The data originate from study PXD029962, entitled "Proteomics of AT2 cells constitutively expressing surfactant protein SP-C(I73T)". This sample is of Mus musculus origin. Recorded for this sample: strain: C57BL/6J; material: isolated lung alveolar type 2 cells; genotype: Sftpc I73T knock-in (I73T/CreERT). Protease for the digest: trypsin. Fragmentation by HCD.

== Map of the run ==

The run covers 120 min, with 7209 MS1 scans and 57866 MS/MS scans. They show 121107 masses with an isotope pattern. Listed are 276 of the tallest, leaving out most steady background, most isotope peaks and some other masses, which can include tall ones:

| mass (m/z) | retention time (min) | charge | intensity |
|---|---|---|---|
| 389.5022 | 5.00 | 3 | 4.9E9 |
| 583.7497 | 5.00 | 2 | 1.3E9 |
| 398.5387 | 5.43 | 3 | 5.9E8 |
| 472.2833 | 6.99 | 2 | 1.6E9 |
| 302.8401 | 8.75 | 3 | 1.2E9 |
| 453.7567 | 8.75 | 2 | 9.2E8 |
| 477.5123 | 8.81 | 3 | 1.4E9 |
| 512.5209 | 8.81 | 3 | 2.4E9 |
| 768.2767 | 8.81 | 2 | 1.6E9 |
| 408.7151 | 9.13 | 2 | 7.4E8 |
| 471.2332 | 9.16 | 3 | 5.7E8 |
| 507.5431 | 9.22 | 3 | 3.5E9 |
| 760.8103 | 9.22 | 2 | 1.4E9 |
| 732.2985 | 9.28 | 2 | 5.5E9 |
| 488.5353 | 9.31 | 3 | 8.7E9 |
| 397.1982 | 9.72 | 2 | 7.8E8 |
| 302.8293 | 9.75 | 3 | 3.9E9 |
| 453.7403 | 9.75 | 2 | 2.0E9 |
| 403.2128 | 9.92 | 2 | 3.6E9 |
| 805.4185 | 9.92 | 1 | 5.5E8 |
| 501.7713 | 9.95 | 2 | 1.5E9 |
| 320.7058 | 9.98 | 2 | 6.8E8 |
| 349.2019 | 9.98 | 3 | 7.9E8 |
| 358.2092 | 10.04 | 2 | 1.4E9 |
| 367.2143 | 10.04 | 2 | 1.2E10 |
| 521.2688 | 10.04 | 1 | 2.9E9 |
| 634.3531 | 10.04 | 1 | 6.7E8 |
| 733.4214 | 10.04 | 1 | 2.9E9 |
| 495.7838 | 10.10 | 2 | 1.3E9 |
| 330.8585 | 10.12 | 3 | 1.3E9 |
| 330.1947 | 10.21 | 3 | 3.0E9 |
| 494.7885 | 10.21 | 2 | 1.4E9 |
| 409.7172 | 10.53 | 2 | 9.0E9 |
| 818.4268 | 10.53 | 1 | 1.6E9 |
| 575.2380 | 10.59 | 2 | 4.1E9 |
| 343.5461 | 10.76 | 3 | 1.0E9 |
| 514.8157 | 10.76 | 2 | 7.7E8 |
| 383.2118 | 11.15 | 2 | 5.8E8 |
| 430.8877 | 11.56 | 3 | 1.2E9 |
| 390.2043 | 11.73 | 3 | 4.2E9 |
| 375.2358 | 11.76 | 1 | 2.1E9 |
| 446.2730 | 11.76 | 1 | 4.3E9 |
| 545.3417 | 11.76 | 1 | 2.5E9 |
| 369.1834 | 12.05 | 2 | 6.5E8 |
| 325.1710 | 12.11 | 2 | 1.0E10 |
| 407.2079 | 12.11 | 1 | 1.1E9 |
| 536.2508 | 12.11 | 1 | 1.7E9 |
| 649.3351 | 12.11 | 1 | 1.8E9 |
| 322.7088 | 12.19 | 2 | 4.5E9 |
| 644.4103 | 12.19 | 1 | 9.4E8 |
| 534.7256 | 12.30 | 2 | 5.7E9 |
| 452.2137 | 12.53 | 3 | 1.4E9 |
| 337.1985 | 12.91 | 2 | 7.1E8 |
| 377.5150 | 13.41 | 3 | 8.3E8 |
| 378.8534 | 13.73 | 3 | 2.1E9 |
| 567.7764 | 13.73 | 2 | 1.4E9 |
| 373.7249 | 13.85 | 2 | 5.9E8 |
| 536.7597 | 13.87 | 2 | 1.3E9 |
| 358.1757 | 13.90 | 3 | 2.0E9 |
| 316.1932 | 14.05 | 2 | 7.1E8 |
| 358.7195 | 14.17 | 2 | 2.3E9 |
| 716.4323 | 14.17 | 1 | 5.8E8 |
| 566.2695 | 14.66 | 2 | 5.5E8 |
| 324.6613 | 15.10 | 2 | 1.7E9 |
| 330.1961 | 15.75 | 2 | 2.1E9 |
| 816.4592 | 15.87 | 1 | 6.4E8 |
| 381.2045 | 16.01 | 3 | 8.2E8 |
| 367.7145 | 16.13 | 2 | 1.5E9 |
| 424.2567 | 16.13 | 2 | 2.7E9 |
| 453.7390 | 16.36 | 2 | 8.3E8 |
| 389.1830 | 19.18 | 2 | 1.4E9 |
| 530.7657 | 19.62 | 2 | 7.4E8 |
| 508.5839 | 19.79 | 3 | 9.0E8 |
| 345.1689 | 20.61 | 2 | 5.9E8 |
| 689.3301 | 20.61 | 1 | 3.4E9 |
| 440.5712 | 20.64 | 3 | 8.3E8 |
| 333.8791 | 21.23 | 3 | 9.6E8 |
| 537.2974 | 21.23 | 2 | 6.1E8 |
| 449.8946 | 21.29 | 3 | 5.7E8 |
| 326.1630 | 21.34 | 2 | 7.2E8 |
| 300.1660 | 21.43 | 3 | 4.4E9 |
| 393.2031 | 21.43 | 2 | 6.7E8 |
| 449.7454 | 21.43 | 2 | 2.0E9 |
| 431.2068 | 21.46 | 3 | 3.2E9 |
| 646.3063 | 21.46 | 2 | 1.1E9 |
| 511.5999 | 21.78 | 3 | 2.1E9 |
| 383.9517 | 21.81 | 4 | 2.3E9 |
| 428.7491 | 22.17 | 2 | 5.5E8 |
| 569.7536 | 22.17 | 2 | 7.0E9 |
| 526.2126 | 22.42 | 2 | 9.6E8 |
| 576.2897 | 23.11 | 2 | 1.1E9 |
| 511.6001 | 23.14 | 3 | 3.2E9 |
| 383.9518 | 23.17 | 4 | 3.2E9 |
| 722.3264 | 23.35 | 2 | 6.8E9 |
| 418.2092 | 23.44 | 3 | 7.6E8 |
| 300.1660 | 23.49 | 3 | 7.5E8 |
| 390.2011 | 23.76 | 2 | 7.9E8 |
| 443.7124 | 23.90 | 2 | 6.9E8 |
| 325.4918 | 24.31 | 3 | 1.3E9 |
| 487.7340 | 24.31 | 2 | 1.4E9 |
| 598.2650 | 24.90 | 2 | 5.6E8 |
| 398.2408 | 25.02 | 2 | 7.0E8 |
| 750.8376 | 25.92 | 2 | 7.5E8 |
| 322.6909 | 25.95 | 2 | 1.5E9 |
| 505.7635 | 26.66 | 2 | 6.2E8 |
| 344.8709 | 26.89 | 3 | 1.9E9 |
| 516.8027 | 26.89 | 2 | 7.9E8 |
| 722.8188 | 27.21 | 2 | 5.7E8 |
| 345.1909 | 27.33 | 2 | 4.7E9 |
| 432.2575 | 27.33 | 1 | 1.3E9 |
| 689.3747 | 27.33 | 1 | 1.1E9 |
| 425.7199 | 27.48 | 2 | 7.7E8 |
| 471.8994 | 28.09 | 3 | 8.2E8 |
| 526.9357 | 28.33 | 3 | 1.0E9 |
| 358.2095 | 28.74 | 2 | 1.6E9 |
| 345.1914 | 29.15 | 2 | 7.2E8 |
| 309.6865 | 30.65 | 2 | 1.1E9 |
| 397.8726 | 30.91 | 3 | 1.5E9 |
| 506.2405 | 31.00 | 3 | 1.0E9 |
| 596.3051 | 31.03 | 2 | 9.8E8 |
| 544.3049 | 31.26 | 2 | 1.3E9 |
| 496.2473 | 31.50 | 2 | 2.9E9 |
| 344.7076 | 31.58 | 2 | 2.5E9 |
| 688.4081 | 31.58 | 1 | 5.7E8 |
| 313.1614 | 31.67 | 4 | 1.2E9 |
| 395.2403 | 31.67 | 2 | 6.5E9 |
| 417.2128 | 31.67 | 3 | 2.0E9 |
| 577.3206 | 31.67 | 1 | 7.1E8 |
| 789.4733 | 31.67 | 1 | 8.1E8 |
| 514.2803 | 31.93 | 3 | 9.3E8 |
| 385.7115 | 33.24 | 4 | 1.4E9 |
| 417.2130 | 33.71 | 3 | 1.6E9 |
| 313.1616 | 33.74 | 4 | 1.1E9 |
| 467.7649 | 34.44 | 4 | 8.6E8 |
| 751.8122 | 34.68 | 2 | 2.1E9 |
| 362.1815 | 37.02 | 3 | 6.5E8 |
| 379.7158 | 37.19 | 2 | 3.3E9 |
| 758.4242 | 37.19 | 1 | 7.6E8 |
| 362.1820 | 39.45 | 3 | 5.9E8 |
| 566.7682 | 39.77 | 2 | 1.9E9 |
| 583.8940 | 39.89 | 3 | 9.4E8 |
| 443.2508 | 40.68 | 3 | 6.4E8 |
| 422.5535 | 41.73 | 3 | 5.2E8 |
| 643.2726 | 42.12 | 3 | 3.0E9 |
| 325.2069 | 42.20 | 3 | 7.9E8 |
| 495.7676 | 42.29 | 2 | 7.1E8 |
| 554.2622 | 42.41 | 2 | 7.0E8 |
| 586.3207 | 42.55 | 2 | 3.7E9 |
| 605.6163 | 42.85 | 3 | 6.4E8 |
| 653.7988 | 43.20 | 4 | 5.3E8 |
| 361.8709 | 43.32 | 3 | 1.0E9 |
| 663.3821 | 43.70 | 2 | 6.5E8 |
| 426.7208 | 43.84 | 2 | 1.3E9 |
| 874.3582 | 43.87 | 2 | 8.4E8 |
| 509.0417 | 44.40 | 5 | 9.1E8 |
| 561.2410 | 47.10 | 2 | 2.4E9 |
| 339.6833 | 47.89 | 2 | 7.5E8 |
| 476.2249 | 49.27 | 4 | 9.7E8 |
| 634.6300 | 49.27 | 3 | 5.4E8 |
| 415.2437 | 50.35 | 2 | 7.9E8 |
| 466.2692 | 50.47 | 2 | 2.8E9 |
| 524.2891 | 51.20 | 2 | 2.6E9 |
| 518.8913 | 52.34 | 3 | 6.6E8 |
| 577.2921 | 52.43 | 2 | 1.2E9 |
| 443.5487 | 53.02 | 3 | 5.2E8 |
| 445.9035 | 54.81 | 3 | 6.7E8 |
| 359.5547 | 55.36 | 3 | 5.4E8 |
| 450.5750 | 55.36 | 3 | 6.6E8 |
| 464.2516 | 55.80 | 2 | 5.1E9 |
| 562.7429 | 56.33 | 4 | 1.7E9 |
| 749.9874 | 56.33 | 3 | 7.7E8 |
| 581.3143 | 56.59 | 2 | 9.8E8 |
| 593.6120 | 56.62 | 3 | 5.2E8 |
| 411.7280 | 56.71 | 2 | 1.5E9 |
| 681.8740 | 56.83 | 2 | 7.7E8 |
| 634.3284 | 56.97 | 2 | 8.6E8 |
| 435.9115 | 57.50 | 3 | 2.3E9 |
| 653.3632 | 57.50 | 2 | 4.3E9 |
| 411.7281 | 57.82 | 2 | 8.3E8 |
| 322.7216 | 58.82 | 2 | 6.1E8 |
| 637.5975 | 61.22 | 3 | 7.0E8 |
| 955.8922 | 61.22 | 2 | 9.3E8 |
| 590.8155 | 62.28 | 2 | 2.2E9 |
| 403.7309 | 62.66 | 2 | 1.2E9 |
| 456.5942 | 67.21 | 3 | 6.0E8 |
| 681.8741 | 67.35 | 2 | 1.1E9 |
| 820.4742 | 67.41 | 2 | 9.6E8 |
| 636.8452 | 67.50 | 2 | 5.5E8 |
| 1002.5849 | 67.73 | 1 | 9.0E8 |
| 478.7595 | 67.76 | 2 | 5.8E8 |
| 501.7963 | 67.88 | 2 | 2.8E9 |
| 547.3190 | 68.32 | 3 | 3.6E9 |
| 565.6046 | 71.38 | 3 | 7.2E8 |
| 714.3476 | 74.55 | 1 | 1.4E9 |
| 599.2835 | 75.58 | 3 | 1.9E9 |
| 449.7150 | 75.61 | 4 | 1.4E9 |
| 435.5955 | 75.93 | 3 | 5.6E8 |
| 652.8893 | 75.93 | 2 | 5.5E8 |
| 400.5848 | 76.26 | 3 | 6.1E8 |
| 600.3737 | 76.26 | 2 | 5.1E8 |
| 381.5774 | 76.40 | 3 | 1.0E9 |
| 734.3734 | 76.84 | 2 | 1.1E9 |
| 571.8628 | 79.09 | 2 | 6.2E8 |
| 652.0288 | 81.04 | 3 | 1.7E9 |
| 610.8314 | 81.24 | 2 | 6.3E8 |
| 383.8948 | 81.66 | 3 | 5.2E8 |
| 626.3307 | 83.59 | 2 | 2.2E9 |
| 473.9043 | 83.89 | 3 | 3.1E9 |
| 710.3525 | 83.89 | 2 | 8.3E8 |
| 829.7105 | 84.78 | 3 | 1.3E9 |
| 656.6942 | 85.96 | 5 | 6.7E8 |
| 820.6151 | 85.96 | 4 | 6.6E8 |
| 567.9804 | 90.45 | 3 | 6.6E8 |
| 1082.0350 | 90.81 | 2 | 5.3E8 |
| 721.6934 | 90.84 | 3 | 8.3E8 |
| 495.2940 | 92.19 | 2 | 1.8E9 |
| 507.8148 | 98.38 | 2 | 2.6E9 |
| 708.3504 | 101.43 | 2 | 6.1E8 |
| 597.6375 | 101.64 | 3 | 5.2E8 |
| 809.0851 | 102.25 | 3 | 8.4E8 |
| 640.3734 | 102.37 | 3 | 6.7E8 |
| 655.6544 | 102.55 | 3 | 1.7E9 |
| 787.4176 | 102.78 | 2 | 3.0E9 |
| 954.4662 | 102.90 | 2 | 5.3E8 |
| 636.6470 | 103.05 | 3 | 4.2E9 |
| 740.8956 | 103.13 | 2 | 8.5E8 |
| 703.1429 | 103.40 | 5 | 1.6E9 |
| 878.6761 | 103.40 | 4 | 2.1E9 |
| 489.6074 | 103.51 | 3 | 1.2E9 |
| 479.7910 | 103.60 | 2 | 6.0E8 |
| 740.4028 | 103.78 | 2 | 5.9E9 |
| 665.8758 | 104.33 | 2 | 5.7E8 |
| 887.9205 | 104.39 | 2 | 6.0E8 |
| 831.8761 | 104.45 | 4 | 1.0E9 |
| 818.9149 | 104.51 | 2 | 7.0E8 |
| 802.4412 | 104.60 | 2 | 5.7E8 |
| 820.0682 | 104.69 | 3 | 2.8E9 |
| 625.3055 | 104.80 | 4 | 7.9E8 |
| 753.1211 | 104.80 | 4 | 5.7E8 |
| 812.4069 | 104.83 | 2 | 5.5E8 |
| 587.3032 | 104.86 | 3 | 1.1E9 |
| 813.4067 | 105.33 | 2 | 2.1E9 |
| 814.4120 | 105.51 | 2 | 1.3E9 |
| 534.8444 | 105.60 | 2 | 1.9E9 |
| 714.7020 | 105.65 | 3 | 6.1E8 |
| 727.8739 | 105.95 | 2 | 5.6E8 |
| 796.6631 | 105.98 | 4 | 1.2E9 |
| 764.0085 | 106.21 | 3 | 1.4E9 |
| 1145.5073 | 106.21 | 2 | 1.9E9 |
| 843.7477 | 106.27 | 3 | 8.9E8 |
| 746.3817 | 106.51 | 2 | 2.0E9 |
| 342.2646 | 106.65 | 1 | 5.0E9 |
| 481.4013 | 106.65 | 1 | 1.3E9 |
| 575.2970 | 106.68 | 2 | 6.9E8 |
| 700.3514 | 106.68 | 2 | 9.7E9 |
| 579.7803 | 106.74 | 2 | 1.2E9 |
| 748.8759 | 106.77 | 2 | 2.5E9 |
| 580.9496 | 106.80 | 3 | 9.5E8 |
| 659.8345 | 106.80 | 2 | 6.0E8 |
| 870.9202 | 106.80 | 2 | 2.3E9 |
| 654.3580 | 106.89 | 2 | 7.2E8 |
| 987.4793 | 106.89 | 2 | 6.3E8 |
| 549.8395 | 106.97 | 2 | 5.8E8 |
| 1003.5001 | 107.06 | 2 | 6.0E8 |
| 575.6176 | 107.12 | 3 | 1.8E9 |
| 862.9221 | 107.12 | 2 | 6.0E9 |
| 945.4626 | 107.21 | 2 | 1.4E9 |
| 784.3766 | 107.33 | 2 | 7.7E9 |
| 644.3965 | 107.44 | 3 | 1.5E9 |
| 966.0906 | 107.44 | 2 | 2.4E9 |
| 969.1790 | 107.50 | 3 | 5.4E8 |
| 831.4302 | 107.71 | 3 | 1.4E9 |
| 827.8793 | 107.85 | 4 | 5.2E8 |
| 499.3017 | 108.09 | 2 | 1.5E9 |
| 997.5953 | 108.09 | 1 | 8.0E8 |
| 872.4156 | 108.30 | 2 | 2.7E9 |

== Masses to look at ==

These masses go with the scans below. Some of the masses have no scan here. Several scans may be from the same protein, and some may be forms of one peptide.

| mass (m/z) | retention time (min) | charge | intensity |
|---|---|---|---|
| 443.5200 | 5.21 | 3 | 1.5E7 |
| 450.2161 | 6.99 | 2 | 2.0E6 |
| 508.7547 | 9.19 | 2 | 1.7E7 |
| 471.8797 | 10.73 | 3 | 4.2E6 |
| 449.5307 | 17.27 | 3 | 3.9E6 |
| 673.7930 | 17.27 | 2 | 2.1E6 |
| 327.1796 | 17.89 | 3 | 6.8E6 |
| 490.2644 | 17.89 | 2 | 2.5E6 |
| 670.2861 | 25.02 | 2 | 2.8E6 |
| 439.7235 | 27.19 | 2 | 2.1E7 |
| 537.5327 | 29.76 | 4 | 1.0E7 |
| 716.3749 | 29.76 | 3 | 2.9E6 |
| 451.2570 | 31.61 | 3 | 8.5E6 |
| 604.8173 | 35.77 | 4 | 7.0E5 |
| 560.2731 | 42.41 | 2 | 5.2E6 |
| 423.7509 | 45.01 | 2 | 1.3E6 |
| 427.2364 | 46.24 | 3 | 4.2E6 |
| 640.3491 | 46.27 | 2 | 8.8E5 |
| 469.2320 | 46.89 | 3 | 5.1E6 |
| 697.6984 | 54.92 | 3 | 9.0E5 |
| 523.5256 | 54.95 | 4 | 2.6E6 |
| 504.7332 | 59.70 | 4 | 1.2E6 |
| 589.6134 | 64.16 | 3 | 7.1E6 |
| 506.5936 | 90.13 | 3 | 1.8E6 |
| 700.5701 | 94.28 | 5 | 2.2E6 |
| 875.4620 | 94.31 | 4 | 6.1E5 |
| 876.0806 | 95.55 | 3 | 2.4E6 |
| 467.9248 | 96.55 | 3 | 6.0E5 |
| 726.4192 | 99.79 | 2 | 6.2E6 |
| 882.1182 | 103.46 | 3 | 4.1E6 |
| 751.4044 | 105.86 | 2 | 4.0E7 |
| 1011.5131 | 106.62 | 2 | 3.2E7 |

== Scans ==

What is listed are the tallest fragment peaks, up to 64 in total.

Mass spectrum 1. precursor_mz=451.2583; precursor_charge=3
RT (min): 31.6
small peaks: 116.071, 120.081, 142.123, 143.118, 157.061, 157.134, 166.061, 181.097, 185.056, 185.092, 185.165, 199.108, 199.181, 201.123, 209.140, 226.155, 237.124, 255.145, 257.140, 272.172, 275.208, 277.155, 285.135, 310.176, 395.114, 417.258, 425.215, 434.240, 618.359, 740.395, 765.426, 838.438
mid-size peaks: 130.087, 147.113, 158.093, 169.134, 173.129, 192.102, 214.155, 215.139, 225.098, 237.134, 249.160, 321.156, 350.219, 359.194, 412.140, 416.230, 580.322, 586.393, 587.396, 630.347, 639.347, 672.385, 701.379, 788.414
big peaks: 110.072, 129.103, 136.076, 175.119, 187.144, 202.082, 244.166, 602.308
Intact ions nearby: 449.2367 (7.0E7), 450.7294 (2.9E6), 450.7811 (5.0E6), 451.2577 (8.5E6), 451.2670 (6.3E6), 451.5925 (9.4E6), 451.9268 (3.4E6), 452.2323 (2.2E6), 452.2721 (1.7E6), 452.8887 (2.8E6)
Match: TLLVHSAPSTTPK
How sure: almost certain, 99%
Also possible: none
Assignments: y1 (147.113), y2 (244.166), y6 (630.347), y7 (701.379), y8 (788.414), b2 (215.139), y1-H2O (129.103), y1-NH3 (130.087), y2-H2O (226.155), a2 (187.144), int. LVH (350.219), H immonium (110.072)

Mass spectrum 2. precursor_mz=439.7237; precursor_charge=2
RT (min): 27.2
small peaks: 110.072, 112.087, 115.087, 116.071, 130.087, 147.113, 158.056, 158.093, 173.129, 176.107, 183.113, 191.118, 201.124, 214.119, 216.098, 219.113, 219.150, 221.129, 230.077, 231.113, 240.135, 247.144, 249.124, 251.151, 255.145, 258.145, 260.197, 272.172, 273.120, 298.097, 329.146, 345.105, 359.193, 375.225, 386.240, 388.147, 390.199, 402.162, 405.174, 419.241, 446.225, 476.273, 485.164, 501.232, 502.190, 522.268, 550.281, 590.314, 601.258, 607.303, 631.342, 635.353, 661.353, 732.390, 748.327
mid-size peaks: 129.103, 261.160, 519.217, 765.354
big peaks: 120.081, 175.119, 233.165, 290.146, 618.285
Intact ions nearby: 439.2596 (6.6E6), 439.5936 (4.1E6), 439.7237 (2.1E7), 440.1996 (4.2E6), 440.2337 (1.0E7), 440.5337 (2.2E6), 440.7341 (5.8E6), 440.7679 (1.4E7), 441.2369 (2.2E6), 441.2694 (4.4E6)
Match: IFVNDDR
How sure: highly likely, 95%
Also possible: none
Assignments: y1 (175.119), y2 (290.146), y3 (405.174), y4 (519.217), y5 (618.285), y6 (765.354), b2 (261.160), y1-NH3 (158.093), y2-NH3 (273.120), y3-NH3 (388.147), y4-NH3 (502.190), y5-NH3 (601.258), y6-NH3 (748.327), a2 (233.165), int. VN (214.119), int. FV-CO (219.150), int. ND (230.077), int. FV (247.144), int. VND (329.146), int. NDD (345.105), R-NH3 immonium (112.087), F immonium (120.081)

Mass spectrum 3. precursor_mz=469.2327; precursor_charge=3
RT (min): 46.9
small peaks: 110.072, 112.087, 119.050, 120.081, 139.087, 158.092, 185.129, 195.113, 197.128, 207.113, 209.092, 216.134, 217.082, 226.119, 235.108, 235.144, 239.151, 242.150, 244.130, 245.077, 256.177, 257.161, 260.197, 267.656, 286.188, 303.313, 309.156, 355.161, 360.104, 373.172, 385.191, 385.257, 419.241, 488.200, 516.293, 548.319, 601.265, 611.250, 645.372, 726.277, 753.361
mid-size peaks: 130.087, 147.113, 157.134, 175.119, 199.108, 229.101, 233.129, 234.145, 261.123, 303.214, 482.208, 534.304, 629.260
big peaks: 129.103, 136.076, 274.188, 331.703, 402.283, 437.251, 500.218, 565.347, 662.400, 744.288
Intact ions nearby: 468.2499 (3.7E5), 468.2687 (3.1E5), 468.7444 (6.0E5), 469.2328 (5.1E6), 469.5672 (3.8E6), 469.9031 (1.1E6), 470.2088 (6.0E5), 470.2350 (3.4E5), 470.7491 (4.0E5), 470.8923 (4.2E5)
Match: C(+39.99)LKDEDPYVRK
How sure: more likely than not, 70%
Also possible: none
Assignments: y1 (147.113), y2 (303.214), y3 (402.283), y4 (565.347), y5 (662.400), y5 2+ (331.703), b3 (385.191), b4 (500.218), b5 (629.260), b6 (744.288), y1-H2O (129.103), y1-NH3 (130.087), y2-NH3 (286.188), y3-NH3 (385.257), y4-NH3 (548.319), y5-NH3 (645.372), b4-H2O (482.208), b5-H2O (611.250), b6-H2O (726.277), a2 (229.101), a5 (601.265), int. KD-CO (216.134), int. DE-CO (217.082), int. PY-CO (233.129), int. KD (244.130), int. DE (245.077), int. VR (256.177), int. PY (261.123), int. KDE-H2O (355.161), int. DED (360.104), int. KDE (373.172), int. YVR (419.241), int. KDED (488.200), int. PYVR (516.293), R-NH3 immonium (112.087), Y immonium (136.076)

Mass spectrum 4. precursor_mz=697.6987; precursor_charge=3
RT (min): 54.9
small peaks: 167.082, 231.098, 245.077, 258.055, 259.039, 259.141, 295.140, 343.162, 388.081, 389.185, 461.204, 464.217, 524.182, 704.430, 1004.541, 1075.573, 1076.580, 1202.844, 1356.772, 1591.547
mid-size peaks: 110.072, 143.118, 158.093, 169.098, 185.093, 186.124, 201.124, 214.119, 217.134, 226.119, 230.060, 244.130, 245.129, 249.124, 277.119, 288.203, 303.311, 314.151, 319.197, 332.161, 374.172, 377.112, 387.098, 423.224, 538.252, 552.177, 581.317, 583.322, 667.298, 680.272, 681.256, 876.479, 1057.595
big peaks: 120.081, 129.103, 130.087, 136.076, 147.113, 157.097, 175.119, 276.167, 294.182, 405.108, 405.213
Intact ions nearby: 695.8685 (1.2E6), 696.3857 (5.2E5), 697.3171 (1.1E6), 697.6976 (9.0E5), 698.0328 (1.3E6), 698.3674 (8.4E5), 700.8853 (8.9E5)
Match: SPFEVNVDKAQGDASKVTAK
How sure: highly likely, 90%
Also possible: none
Assignments: y1 (147.113), y3 (319.197), y7 (704.430), y9 (876.479), y10 (1004.541), y11 (1075.573), b2 (185.093), b3 (332.161), b4 (461.204), y1-H2O (129.103), y1-NH3 (130.087), y2-NH3 (201.124), b2-H2O (167.082), b3-H2O (314.151), a2 (157.097), int. EVN (343.162), int. PFE (374.172), F immonium (120.081), y11 isotope (1076.580)

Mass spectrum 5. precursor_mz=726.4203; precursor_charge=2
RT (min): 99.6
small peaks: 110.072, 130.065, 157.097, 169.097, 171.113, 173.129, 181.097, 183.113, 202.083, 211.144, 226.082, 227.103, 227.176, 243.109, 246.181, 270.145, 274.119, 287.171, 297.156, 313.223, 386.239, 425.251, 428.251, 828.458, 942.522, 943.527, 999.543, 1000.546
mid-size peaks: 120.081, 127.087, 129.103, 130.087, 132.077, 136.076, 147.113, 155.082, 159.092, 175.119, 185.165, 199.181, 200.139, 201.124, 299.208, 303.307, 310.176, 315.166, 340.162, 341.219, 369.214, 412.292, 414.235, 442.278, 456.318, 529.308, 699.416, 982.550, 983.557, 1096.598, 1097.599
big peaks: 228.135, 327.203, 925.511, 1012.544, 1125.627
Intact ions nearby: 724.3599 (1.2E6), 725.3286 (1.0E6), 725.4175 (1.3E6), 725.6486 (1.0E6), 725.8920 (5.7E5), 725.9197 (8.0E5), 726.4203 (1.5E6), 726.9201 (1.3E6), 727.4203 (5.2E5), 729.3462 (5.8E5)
Match: GGLVISPEGLSPAVR
How sure: almost certain, 99%
Also possible: none
Assignments: y1 (175.119), y4 (442.278), y5 (529.308), y7 (699.416), y8 (828.458), y9 (925.511), y10 (1012.544), y11 (1125.627), b3 (228.135), b4 (327.203), y4-NH3 (425.251), a3 (200.139), a4 (299.208), int. PA (169.097), int. GL (171.113), int. IS-CO (173.129), int. IS-H2O (183.113), int. IS (201.124), int. PE (227.103), int. LSPA (369.214)

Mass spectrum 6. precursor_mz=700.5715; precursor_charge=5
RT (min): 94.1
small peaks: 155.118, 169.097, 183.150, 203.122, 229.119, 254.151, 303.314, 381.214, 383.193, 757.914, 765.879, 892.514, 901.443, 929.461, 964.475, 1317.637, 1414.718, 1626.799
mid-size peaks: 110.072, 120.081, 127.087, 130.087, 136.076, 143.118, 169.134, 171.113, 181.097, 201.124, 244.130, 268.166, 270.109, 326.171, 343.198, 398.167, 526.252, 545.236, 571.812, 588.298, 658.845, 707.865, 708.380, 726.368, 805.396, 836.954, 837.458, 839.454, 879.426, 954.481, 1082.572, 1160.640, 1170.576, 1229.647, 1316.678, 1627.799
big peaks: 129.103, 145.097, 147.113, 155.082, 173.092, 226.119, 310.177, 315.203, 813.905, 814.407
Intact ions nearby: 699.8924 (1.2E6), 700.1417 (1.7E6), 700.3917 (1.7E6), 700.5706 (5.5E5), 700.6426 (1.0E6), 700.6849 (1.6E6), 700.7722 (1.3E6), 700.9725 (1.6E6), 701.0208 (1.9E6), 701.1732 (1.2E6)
Match: IGPVEVENALAEHPAVAESAVVSSPDKDRGEVVK
How sure: highly likely, 90%
Also possible: none
Assignments: y1 (147.113), y10 2+ (571.812), y11 (1229.647), y12 (1316.678), y12 2+ (658.845), y13 2+ (708.380), y14 2+ (757.914), y16 2+ (836.954), b2 (171.113), b3 (268.166), y1-H2O (129.103), y1-NH3 (130.087), a2 (143.118), H immonium (110.072), y16 2+ isotope (837.458)
Apparently also in the isolation window: ATAVMPDGQFKDISLSEYK (3+, m/z 700.69): b2 (173.092), b3 (244.130), y2 (310.177), b4 (343.198), y4 (526.252), y6 (726.368), y7 (839.454), y8 (954.481), y9 (1082.572), y12 (1414.718), y14 (1626.799)

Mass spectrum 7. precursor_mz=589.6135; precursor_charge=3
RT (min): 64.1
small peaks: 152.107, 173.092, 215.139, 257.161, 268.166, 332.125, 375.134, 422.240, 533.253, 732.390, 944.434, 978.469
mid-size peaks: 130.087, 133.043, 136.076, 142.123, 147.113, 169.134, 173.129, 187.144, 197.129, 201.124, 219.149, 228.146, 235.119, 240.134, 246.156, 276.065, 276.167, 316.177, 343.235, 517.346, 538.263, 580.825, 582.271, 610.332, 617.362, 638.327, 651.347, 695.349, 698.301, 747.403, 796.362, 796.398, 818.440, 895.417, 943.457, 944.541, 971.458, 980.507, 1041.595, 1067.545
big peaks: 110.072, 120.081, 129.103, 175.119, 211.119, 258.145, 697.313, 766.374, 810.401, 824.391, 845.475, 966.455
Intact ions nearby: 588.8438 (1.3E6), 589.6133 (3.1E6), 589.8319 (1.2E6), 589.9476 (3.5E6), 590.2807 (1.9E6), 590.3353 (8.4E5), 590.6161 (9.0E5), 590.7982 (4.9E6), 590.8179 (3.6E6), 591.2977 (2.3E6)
Match: ARPPSEGEFVDC(+57.02)FQK
How sure: almost certain, 99%
Also possible: none
Assignments: y1 (147.113), y3 (422.240), y4 (582.271), y6 (796.362), b2 (228.146), b6 (638.327), b7 (695.349), b8 (824.391), b9 (971.458), y1-H2O (129.103), y1-NH3 (130.087), y2-H2O (257.161), y2-NH3 (258.145), b2-NH3 (211.119), a6 (610.332), a8 (796.398), int. VDC(+57.02) (375.134), F immonium (120.081), C(cam) immonium (133.043)

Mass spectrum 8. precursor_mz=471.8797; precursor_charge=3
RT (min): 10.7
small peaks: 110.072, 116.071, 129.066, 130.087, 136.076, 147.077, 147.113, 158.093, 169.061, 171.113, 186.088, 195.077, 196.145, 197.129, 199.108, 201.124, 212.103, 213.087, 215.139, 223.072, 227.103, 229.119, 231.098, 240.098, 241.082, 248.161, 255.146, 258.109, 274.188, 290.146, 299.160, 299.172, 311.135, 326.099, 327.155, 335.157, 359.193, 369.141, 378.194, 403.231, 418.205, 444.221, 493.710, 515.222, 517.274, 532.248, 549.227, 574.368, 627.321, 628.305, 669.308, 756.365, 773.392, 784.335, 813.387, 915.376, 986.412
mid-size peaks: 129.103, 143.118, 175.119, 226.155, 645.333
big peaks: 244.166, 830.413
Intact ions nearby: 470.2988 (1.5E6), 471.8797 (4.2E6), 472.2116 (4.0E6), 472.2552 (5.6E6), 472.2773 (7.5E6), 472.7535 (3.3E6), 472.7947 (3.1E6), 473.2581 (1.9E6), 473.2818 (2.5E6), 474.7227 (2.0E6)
Match: AVEQAMDHNQDR
How sure: almost certain, 99%
Also possible: none
Assignments: y1 (175.119), y2 (290.146), y3 (418.205), y4 (532.248), y5 (669.308), y5 2+ (335.157), y6 (784.335), y7 (915.376), y8 (986.412), y8 2+ (493.710), b2 (171.113), y1-NH3 (158.093), y4-NH3 (515.222), y9-NH3 2+ (549.227), a2 (143.118), H immonium (110.072)

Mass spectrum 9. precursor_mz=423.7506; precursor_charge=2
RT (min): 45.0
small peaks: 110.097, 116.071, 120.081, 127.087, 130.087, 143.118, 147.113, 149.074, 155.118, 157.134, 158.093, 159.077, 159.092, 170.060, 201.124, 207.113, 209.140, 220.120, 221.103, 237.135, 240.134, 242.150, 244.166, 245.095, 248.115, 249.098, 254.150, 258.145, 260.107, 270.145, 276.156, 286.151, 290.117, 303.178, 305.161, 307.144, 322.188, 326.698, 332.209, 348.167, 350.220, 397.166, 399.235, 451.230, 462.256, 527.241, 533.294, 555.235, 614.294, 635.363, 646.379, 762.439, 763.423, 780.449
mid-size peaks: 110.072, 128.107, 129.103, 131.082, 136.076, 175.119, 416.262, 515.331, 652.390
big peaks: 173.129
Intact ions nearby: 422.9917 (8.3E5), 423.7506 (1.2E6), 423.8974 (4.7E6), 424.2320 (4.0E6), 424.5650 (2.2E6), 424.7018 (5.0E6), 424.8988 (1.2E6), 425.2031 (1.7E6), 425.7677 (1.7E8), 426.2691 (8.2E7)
Match: SLIASVEK
How sure: almost certain, 99%
Also possible: none
Assignments: y1 (147.113), y2 (276.156), y4 (462.256), y5 (533.294), y6 (646.379), b2 (201.124), y1-H2O (129.103), y1-NH3 (130.087), y2-H2O (258.145), a2 (173.129)
Apparently also in the isolation window: TVSAMQHVLQR (3+, m/z 423.90): y1 (175.119), y2 (303.178), y3 (416.262), y4 (515.331), y5 (652.390), y6 (780.449)

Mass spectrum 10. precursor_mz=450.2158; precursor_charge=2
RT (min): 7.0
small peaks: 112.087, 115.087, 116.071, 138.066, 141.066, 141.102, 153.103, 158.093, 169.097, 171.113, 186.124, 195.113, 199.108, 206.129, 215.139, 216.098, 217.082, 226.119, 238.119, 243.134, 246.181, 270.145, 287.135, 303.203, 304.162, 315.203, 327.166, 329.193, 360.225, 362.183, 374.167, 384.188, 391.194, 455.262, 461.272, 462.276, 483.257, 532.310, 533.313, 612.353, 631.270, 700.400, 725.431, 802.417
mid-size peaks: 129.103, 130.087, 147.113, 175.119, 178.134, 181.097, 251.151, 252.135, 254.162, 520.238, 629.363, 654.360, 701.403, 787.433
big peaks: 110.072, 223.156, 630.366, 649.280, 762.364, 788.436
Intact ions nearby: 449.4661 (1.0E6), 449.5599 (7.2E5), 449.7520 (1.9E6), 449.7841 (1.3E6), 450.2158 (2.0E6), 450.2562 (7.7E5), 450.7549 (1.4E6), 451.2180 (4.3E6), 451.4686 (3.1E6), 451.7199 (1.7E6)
Match: HLEESER
How sure: almost certain, 99%
Also possible: none
Assignments: y1 (175.119), y2 (304.162), y3 (391.194), y4 (520.238), y5 (649.280), y6 (762.364), b2 (251.151), y1-NH3 (158.093), y2-NH3 (287.135), y3-NH3 (374.167), y5-H2O (631.270), b3-H2O (362.183), a2 (223.156), int. LE-CO (215.139), int. ES (217.082), int. LE (243.134), H immonium (110.072), R-NH3 immonium (112.087)

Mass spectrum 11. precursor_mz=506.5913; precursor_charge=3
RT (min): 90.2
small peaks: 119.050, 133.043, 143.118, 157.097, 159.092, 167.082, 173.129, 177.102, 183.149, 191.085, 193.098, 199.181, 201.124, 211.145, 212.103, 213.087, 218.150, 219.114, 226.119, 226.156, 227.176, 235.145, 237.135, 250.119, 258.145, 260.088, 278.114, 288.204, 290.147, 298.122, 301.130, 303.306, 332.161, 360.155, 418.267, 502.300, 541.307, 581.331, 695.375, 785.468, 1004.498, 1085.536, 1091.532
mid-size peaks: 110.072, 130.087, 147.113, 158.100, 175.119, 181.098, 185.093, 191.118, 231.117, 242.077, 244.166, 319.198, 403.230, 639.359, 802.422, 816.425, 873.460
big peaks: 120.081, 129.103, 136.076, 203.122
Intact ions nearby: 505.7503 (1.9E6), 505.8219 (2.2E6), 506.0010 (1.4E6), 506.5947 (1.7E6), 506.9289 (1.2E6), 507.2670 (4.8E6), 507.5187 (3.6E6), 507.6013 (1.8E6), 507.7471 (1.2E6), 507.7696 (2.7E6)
Match: MVVPSMAYHVIDR
How sure: almost certain, 99%
Also possible: none
Assignments: y1 (175.119), y2 (290.147), y3 (403.230), y4 (502.300), y5 (639.359), y6 (802.422), y7 (873.460), y8 (1004.498), y9 (1091.532), b2 (231.117), a2 (203.122), H immonium (110.072), Y immonium (136.076)

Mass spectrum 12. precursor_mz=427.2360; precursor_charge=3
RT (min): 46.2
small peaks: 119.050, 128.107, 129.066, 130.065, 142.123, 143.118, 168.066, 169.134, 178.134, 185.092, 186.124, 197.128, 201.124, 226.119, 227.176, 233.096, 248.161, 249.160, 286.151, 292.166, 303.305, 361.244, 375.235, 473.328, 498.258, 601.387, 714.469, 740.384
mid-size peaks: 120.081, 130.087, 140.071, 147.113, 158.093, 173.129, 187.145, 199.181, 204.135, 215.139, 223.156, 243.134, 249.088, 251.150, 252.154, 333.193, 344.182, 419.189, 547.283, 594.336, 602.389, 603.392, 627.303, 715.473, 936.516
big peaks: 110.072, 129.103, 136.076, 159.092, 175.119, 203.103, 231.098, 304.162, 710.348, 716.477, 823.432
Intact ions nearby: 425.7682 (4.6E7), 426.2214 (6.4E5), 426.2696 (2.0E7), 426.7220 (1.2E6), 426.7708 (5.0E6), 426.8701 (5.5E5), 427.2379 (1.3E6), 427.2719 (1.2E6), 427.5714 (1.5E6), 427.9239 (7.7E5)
Match: ITELLYKDER
How sure: almost certain, 99%
Also possible: none
Assignments: y1 (175.119), y2 (304.162), y3 (419.189), y4 (547.283), y5 (710.348), y6 (823.432), y7 (936.516), b2 (215.139), b3 (344.182), y1-NH3 (158.093), y2-H2O (286.151), b2-H2O (197.128), a2 (187.145), Y immonium (136.076)

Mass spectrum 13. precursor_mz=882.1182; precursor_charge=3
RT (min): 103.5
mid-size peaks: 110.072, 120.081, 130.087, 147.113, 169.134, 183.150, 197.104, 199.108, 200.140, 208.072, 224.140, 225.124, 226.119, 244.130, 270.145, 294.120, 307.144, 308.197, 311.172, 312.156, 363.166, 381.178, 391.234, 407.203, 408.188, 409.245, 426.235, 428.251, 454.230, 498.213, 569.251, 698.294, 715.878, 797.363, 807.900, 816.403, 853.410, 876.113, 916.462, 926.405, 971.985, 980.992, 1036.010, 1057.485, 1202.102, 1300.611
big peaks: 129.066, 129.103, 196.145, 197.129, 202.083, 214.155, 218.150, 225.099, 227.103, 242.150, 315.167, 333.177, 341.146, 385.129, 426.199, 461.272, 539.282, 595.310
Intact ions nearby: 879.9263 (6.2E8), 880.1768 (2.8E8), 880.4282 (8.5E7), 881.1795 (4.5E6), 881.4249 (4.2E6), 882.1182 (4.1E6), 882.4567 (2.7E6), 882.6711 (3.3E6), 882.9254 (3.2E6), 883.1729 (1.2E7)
Match: QISNLQQSISDAEQRGENALKDAK as its M+1 isotope
How sure: about even, 45%
Also possible: QISN(+0.98)LQQSISDAEQRGENALKDAK (less likely, 20%); QISNLQQ(+0.98)SISDAEQRGENALKDAK (less likely, 20%)
Assignments for the leading candidate: y1 (147.113), y2 (218.150), y3 (333.177), y4 (461.272), y15 2+ (816.403), y17 2+ (916.462), b2 (242.150), y1-H2O (129.103), y1-NH3 (130.087), y2-H2O (200.140), y3-H2O (315.167), y18-NH3 2+ (971.985), y19-NH3 2+ (1036.010), b2-H2O (224.140), b2-NH3 (225.124), b3-H2O (311.172), b3-NH3 (312.156), b4-NH3 (426.199), b5-NH3 (539.282), a2 (214.155), parent-NH3 3+ (876.113), int. ISNL (428.251)

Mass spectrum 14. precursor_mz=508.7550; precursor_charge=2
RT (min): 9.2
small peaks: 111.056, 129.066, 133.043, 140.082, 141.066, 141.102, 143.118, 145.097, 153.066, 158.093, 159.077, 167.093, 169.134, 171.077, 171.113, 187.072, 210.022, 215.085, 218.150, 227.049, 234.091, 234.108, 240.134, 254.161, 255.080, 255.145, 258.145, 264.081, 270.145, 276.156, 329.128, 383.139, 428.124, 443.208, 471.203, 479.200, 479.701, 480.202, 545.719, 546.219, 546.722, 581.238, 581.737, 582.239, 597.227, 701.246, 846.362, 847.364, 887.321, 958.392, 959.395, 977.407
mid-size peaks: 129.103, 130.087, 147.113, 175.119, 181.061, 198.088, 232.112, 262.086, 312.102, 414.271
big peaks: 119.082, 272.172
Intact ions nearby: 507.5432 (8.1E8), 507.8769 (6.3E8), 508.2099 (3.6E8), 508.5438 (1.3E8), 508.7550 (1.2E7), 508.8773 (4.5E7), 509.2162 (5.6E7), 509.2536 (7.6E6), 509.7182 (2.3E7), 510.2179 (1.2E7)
Match: TNDNGTPVAK
How sure: highly likely, 90%
Also possible: none
Assignments: y1 (147.113), y2 (218.150), y4 (414.271), y1-H2O (129.103), y1-NH3 (130.087), b2-H2O (198.088)

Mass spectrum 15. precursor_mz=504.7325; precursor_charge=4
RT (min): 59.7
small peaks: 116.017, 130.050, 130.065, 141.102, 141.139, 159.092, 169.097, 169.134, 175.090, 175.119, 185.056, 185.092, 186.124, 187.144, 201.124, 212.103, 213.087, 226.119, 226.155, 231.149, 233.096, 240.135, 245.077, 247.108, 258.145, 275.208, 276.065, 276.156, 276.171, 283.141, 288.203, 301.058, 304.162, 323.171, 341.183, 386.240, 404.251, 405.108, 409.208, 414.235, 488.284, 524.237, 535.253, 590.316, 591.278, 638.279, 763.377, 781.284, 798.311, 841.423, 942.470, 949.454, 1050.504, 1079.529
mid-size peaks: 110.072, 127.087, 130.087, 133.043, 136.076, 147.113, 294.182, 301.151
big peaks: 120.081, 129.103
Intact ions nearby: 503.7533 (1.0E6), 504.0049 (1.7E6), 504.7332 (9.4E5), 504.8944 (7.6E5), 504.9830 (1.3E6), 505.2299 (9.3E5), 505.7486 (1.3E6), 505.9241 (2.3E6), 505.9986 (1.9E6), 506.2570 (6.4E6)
Match: GKDIEDGDKFIC(+57.02)NDDFK
How sure: almost certain, 99%
Also possible: none
Assignments: y1 (147.113), y2 (294.182), y3 (409.208), y4 (524.237), y5 (638.279), y6 (798.311), b2 (186.124), b3 (301.151), b4 (414.235), y1-H2O (129.103), y1-NH3 (130.087), y2-H2O (276.171), y6-NH3 (781.284), b2-NH3 (169.097), b3-H2O (283.141), a4 (386.240), F immonium (120.081), C(cam) immonium (133.043)

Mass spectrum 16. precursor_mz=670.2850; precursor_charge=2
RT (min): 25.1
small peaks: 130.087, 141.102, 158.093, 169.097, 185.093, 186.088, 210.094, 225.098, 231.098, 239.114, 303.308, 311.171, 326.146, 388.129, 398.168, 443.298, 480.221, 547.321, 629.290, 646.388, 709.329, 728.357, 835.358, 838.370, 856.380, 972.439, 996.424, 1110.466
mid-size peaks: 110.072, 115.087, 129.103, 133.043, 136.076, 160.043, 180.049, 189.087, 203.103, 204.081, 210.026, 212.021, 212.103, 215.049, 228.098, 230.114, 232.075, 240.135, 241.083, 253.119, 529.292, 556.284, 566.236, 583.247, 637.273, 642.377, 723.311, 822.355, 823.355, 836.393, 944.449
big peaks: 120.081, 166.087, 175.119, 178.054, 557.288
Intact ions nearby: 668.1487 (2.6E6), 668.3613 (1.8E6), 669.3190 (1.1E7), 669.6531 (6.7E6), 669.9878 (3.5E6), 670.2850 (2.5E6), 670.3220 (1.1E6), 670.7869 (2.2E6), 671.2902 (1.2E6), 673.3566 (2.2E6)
Match: AC(+57.02)SSVSHTQESF
How sure: highly likely, 90%
Also possible: none
Assignments: y1 (166.087), y2 (253.119), y7 (835.358), b2 (232.075), b4-H2O (388.129), a2 (204.081), H immonium (110.072), F immonium (120.081), C(cam) immonium (133.043)
Apparently also in the isolation window: DGNKVDVVGATQGQAGSC(+57.02)SR (3+, m/z 669.32): y1 (175.119), y5 (566.236), b6 (629.290), y6 (637.273), b7 (728.357), y8 (822.355)

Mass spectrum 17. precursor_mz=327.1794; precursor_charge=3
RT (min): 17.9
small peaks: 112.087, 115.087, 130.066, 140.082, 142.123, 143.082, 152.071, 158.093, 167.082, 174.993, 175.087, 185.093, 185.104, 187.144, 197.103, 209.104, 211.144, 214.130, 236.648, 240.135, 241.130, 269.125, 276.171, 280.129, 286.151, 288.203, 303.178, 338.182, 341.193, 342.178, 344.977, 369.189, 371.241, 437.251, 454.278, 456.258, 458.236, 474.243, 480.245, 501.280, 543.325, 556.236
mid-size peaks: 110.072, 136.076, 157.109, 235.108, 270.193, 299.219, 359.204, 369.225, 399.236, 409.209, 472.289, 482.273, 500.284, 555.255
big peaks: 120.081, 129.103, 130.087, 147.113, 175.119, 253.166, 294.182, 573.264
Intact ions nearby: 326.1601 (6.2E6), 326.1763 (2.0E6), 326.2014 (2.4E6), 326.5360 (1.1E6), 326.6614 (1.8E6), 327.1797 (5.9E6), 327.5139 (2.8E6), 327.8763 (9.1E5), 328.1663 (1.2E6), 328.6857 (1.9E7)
Match: IRETADFK
How sure: almost certain, 99%
Also possible: none
Assignments: y1 (147.113), y2 (294.182), y3 (409.209), y4 (480.245), b2 (270.193), b3 (399.236), b4 (500.284), y1-H2O (129.103), y1-NH3 (130.087), y2-H2O (276.171), b2-NH3 (253.166), b4-H2O (482.273), a3 (371.241), a4 (472.289), int. RE (286.151), int. RETA (458.236), R-NH3 immonium (112.087), F immonium (120.081)

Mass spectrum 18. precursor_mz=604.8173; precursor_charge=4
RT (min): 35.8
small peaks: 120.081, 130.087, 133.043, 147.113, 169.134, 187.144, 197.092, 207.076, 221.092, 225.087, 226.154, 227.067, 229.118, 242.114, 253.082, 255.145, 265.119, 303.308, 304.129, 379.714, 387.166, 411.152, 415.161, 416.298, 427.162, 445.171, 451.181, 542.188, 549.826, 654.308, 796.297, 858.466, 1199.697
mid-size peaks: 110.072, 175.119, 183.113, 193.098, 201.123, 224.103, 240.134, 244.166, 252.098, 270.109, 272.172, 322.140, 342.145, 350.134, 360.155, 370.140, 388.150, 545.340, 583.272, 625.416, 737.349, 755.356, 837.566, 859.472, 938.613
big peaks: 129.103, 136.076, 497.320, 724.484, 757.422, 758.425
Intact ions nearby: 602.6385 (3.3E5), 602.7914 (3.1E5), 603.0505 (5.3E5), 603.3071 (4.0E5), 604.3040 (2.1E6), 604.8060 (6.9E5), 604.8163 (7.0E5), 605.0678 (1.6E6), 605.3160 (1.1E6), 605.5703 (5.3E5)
Match: EVEKDATVEDTTC(+57.02)TIVKPKPR
How sure: almost certain, 99%
Also possible: none
Assignments: y1 (175.119), y2 (272.172), y4 (497.320), y5 (625.416), y6 (724.484), y7 (837.566), y8 (938.613), y9 2+ (549.826), y10 (1199.697), b2 (229.118), y2-NH3 (255.145), b5-H2O (583.272), b6-H2O (654.308), b7-H2O (755.356), a2 (201.123), C(cam) immonium (133.043)

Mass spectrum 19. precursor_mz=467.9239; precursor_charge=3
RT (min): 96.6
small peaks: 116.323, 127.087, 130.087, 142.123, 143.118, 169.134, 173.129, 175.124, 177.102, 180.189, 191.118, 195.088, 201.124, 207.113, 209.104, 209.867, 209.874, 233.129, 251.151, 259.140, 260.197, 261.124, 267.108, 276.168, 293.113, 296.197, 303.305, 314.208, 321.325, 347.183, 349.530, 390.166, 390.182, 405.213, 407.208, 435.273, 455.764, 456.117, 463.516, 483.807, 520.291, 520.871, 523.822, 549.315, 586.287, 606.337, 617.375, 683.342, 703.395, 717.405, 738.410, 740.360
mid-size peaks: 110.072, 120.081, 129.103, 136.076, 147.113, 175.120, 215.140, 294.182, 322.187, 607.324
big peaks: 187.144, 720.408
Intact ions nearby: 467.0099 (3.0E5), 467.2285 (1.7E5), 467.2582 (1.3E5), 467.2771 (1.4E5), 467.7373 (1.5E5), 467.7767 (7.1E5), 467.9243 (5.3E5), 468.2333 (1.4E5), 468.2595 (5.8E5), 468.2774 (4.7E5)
Match: LAHLNLGPYEFK
How sure: almost certain, 99%
Also possible: none
Assignments: y1 (147.113), y2 (294.182), y4 (586.287), y5 (683.342), y6 (740.360), b3 (322.187), b4 (435.273), b5 (549.315), y1-H2O (129.103), y1-NH3 (130.087), y3-H2O (405.213), int. PYE (390.166), H immonium (110.072), F immonium (120.081), Y immonium (136.076)

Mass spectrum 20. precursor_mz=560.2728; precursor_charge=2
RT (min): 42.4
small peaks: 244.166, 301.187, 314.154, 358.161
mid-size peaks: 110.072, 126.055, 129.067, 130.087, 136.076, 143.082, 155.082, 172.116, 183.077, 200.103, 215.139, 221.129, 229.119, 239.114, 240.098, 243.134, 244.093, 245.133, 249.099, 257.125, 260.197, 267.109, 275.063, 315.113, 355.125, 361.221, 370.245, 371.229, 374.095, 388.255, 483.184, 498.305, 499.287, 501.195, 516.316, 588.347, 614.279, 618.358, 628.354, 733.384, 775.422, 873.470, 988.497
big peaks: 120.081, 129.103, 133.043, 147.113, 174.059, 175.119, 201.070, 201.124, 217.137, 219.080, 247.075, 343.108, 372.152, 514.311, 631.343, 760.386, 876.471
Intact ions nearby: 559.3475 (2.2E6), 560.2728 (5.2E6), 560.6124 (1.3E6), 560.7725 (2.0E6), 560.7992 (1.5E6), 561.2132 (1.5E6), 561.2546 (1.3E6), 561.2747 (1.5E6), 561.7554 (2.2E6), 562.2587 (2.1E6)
Match: MDLEDQQIK
How sure: almost certain, 99%
Also possible: none
Assignments: y1 (147.113), y2 (260.197), y3 (388.255), y4 (516.316), y5 (631.343), y6 (760.386), y7 (873.470), y8 (988.497), b2 (247.075), y1-H2O (129.103), y1-NH3 (130.087), y3-H2O (370.245), y3-NH3 (371.229), y4-H2O (498.305), y4-NH3 (499.287), a2 (219.080), int. DLE (358.161), int. DQQ (372.152), int. EDQQ (501.195)

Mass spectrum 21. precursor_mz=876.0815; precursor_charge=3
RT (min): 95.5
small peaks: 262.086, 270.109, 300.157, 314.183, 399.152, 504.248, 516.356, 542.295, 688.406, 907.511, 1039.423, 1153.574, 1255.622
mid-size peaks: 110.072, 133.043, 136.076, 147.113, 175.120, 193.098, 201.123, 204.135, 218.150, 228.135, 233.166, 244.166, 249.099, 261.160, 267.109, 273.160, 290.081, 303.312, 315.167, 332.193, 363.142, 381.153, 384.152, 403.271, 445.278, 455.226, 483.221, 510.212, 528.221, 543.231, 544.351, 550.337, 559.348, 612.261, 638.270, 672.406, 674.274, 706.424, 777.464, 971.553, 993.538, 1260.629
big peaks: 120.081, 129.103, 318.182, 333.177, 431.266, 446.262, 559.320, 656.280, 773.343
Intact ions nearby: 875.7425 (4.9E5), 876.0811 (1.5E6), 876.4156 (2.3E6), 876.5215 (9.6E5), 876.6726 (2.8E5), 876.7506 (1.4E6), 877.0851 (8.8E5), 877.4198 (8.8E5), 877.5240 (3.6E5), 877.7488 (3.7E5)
Match: EHNFQPGDNVEVC(+57.02)EGELINLQGK
How sure: almost certain, 99%
Also possible: none
Assignments: y1 (147.113), y2 (204.135), y3 (332.193), y4 (445.278), y5 (559.320), y6 (672.406), y9 (971.553), y11 (1260.629), b2 (267.109), b3 (381.153), b4 (528.221), b5 (656.280), b9 (1039.423), y1-H2O (129.103), y3-H2O (314.183), y3-NH3 (315.167), y5-NH3 (542.295), b2-H2O (249.099), b3-H2O (363.142), b4-H2O (510.212), b5-H2O (638.270), int. PGD (270.109), int. GEL (300.157), int. PGDN (384.152), int. PGDNV (483.221), int. PGDNVE (612.261), H immonium (110.072), F immonium (120.081), C(cam) immonium (133.043)

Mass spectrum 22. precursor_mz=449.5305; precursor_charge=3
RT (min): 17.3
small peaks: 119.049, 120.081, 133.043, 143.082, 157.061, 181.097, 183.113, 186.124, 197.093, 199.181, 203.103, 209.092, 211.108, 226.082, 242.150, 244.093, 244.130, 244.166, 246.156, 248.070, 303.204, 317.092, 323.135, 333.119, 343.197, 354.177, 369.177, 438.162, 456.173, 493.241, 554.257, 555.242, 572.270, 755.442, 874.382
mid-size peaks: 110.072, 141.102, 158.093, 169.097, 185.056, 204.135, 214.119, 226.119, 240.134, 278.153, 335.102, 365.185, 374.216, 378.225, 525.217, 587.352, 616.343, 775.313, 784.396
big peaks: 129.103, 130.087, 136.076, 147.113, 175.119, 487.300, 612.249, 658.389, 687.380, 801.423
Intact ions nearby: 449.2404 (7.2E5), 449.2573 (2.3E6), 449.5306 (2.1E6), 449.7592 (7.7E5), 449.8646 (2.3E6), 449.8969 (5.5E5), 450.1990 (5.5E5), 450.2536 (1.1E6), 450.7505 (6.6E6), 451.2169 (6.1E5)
Match: DNDKVYSC(+57.02)SMK
How sure: almost certain, 99%
Also possible: none
Assignments: y1 (147.113), y2 (278.153), y3 (365.185), y4 (525.217), y5 (612.249), y6 (775.313), y7 (874.382), b5 (572.270), y1-H2O (129.103), y1-NH3 (130.087), b4-NH3 (456.173), b5-H2O (554.257), b5-NH3 (555.242), int. SC(+57.02)S-H2O (317.092), int. SC(+57.02)S (335.102), int. DKV (343.197), C(cam) immonium (133.043), Y immonium (136.076)
Apparently also in the isolation window: GSPAANVGVK (2+, m/z 450.25): y3 (303.204), y6 (587.352), y7 (658.389), y8 (755.442)

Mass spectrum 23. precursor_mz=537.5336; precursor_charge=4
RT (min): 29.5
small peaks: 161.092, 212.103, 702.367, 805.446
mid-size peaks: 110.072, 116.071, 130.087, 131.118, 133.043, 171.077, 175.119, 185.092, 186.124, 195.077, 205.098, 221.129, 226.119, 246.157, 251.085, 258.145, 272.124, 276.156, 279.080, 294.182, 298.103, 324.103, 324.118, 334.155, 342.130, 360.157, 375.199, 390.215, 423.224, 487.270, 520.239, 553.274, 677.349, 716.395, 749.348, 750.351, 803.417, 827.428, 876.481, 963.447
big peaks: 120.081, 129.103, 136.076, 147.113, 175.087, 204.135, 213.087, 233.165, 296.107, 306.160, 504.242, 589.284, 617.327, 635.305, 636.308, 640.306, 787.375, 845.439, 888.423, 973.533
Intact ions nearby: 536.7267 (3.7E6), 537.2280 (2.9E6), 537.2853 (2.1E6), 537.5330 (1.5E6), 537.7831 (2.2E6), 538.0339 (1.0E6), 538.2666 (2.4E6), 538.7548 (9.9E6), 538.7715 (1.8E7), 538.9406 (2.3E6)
Match: FIEGASGPQSSIPAKDKEASK
How sure: highly likely, 90%
Also possible: none
Assignments: y1 (147.113), y6 (677.349), y7 (805.446), y8 (876.481), y9 (973.533), y9 2+ (487.270), y1-H2O (129.103), y1-NH3 (130.087), a2 (233.165), F immonium (120.081)

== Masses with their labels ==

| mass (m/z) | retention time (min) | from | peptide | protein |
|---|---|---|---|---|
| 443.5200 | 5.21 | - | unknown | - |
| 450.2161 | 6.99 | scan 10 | HLEESER | Lrrc45 |
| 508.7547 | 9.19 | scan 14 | TNDNGTPVAK | Slc34a2 |
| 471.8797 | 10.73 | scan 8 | AVEQAMDHNQDR | Lrrc45 |
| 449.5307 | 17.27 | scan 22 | DNDKVYSC(+57.02)SMK | Lrpprc |
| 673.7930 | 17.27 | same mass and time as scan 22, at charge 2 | DNDKVYSC(+57.02)SMK | Lrpprc |
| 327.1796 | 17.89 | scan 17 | IRETADFK | Flnb |
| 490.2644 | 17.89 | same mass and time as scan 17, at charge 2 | IRETADFK | Flnb |
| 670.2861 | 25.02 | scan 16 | AC(+57.02)SSVSHTQESF | Spata6 |
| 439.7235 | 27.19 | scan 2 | IFVNDDR | Ilf3 |
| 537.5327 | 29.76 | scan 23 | FIEGASGPQSSIPAKDKEASK | Slc34a2 |
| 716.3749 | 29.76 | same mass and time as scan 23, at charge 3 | FIEGASGPQSSIPAKDKEASK | Slc34a2 |
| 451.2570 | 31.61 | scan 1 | TLLVHSAPSTTPK | Spata6 |
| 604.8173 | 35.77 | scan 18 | EVEKDATVEDTTC(+57.02)TIVKPKPR | Lpin2 |
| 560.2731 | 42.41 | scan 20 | MDLEDQQIK | Supt5h |
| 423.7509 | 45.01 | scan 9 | SLIASVEK | Cul4b |
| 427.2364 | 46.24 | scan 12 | ITELLYKDER | Lrpprc |
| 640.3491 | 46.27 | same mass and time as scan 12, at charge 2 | ITELLYKDER | Lrpprc |
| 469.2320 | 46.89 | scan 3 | C(+39.99)LKDEDPYVRK (uncertain) | Ap2b1 (or a close relative), if the peptide is right |
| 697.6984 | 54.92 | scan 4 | SPFEVNVDKAQGDASKVTAK | Flnb |
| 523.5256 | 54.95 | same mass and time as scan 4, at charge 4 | SPFEVNVDKAQGDASKVTAK | Flnb |
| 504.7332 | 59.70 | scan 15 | GKDIEDGDKFIC(+57.02)NDDFK | Cul4b |
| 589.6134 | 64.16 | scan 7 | ARPPSEGEFVDC(+57.02)FQK | Eps8l2 |
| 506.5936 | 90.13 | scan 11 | MVVPSMAYHVIDR | Acad10 |
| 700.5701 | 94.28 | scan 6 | IGPVEVENALAEHPAVAESAVVSSPDKDRGEVVK | Acsm1 |
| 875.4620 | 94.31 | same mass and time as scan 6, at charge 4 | IGPVEVENALAEHPAVAESAVVSSPDKDRGEVVK | Acsm1 |
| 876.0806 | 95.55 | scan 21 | EHNFQPGDNVEVC(+57.02)EGELINLQGK | Supt5h |
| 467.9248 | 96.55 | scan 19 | LAHLNLGPYEFK | Spata6 |
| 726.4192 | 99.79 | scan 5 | GGLVISPEGLSPAVR | Acad10 |
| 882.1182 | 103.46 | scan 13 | QISNLQQSISDAEQRGENALKDAK as its M+1 isotope (modification uncertain) | KRT1 of Homo sapiens (or a close relative), a contaminant |
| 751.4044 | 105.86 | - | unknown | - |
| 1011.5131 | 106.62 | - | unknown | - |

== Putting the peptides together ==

- Scans 1, 16 and 19: 3 peptides of Spermatogenesis-associated protein 6 (Spata6, Q3U6K5). These scans cover residues 237-248, 338-350 and 477-488 of its 488 residues.
- Scans 4 and 17: 2 peptides of Filamin-B (Flnb, Q80X90). These scans cover residues 341-360 and 469-476 of its 2602 residues.
- Scans 5 and 11: 2 peptides of Acyl-CoA dehydrogenase family member 10 (Acad10, Q8K370). These scans cover residues 650-664 and 998-1010 of its 1069 residues.
- Scans 8 and 10: 2 peptides of Leucine-rich repeat-containing protein 45 (Lrrc45, Q8CIM1). These scans cover residues 219-230 and 443-449 of its 670 residues.
- Scans 9 and 15: 2 peptides of Cullin-4B (Cul4b, A2A432). These scans cover residues 496-503 and 856-872 of its 970 residues.
- Scans 12 and 22: 2 peptides of Leucine-rich PPR motif-containing protein, mitochondrial (Lrpprc, Q6PB66). These scans cover residues 559-568 and 1314-1324 of its 1392 residues.
- Scans 14 and 23: 2 peptides of Sodium-dependent phosphate transport protein 2B (Slc34a2, Q9DBP0). These scans cover residues 17-47 of its 697 residues.
- Scans 20 and 21: 2 peptides of Transcription elongation factor SPT5 (Supt5h, O55201). These scans cover residues 415-437 and 1061-1069 of its 1082 residues.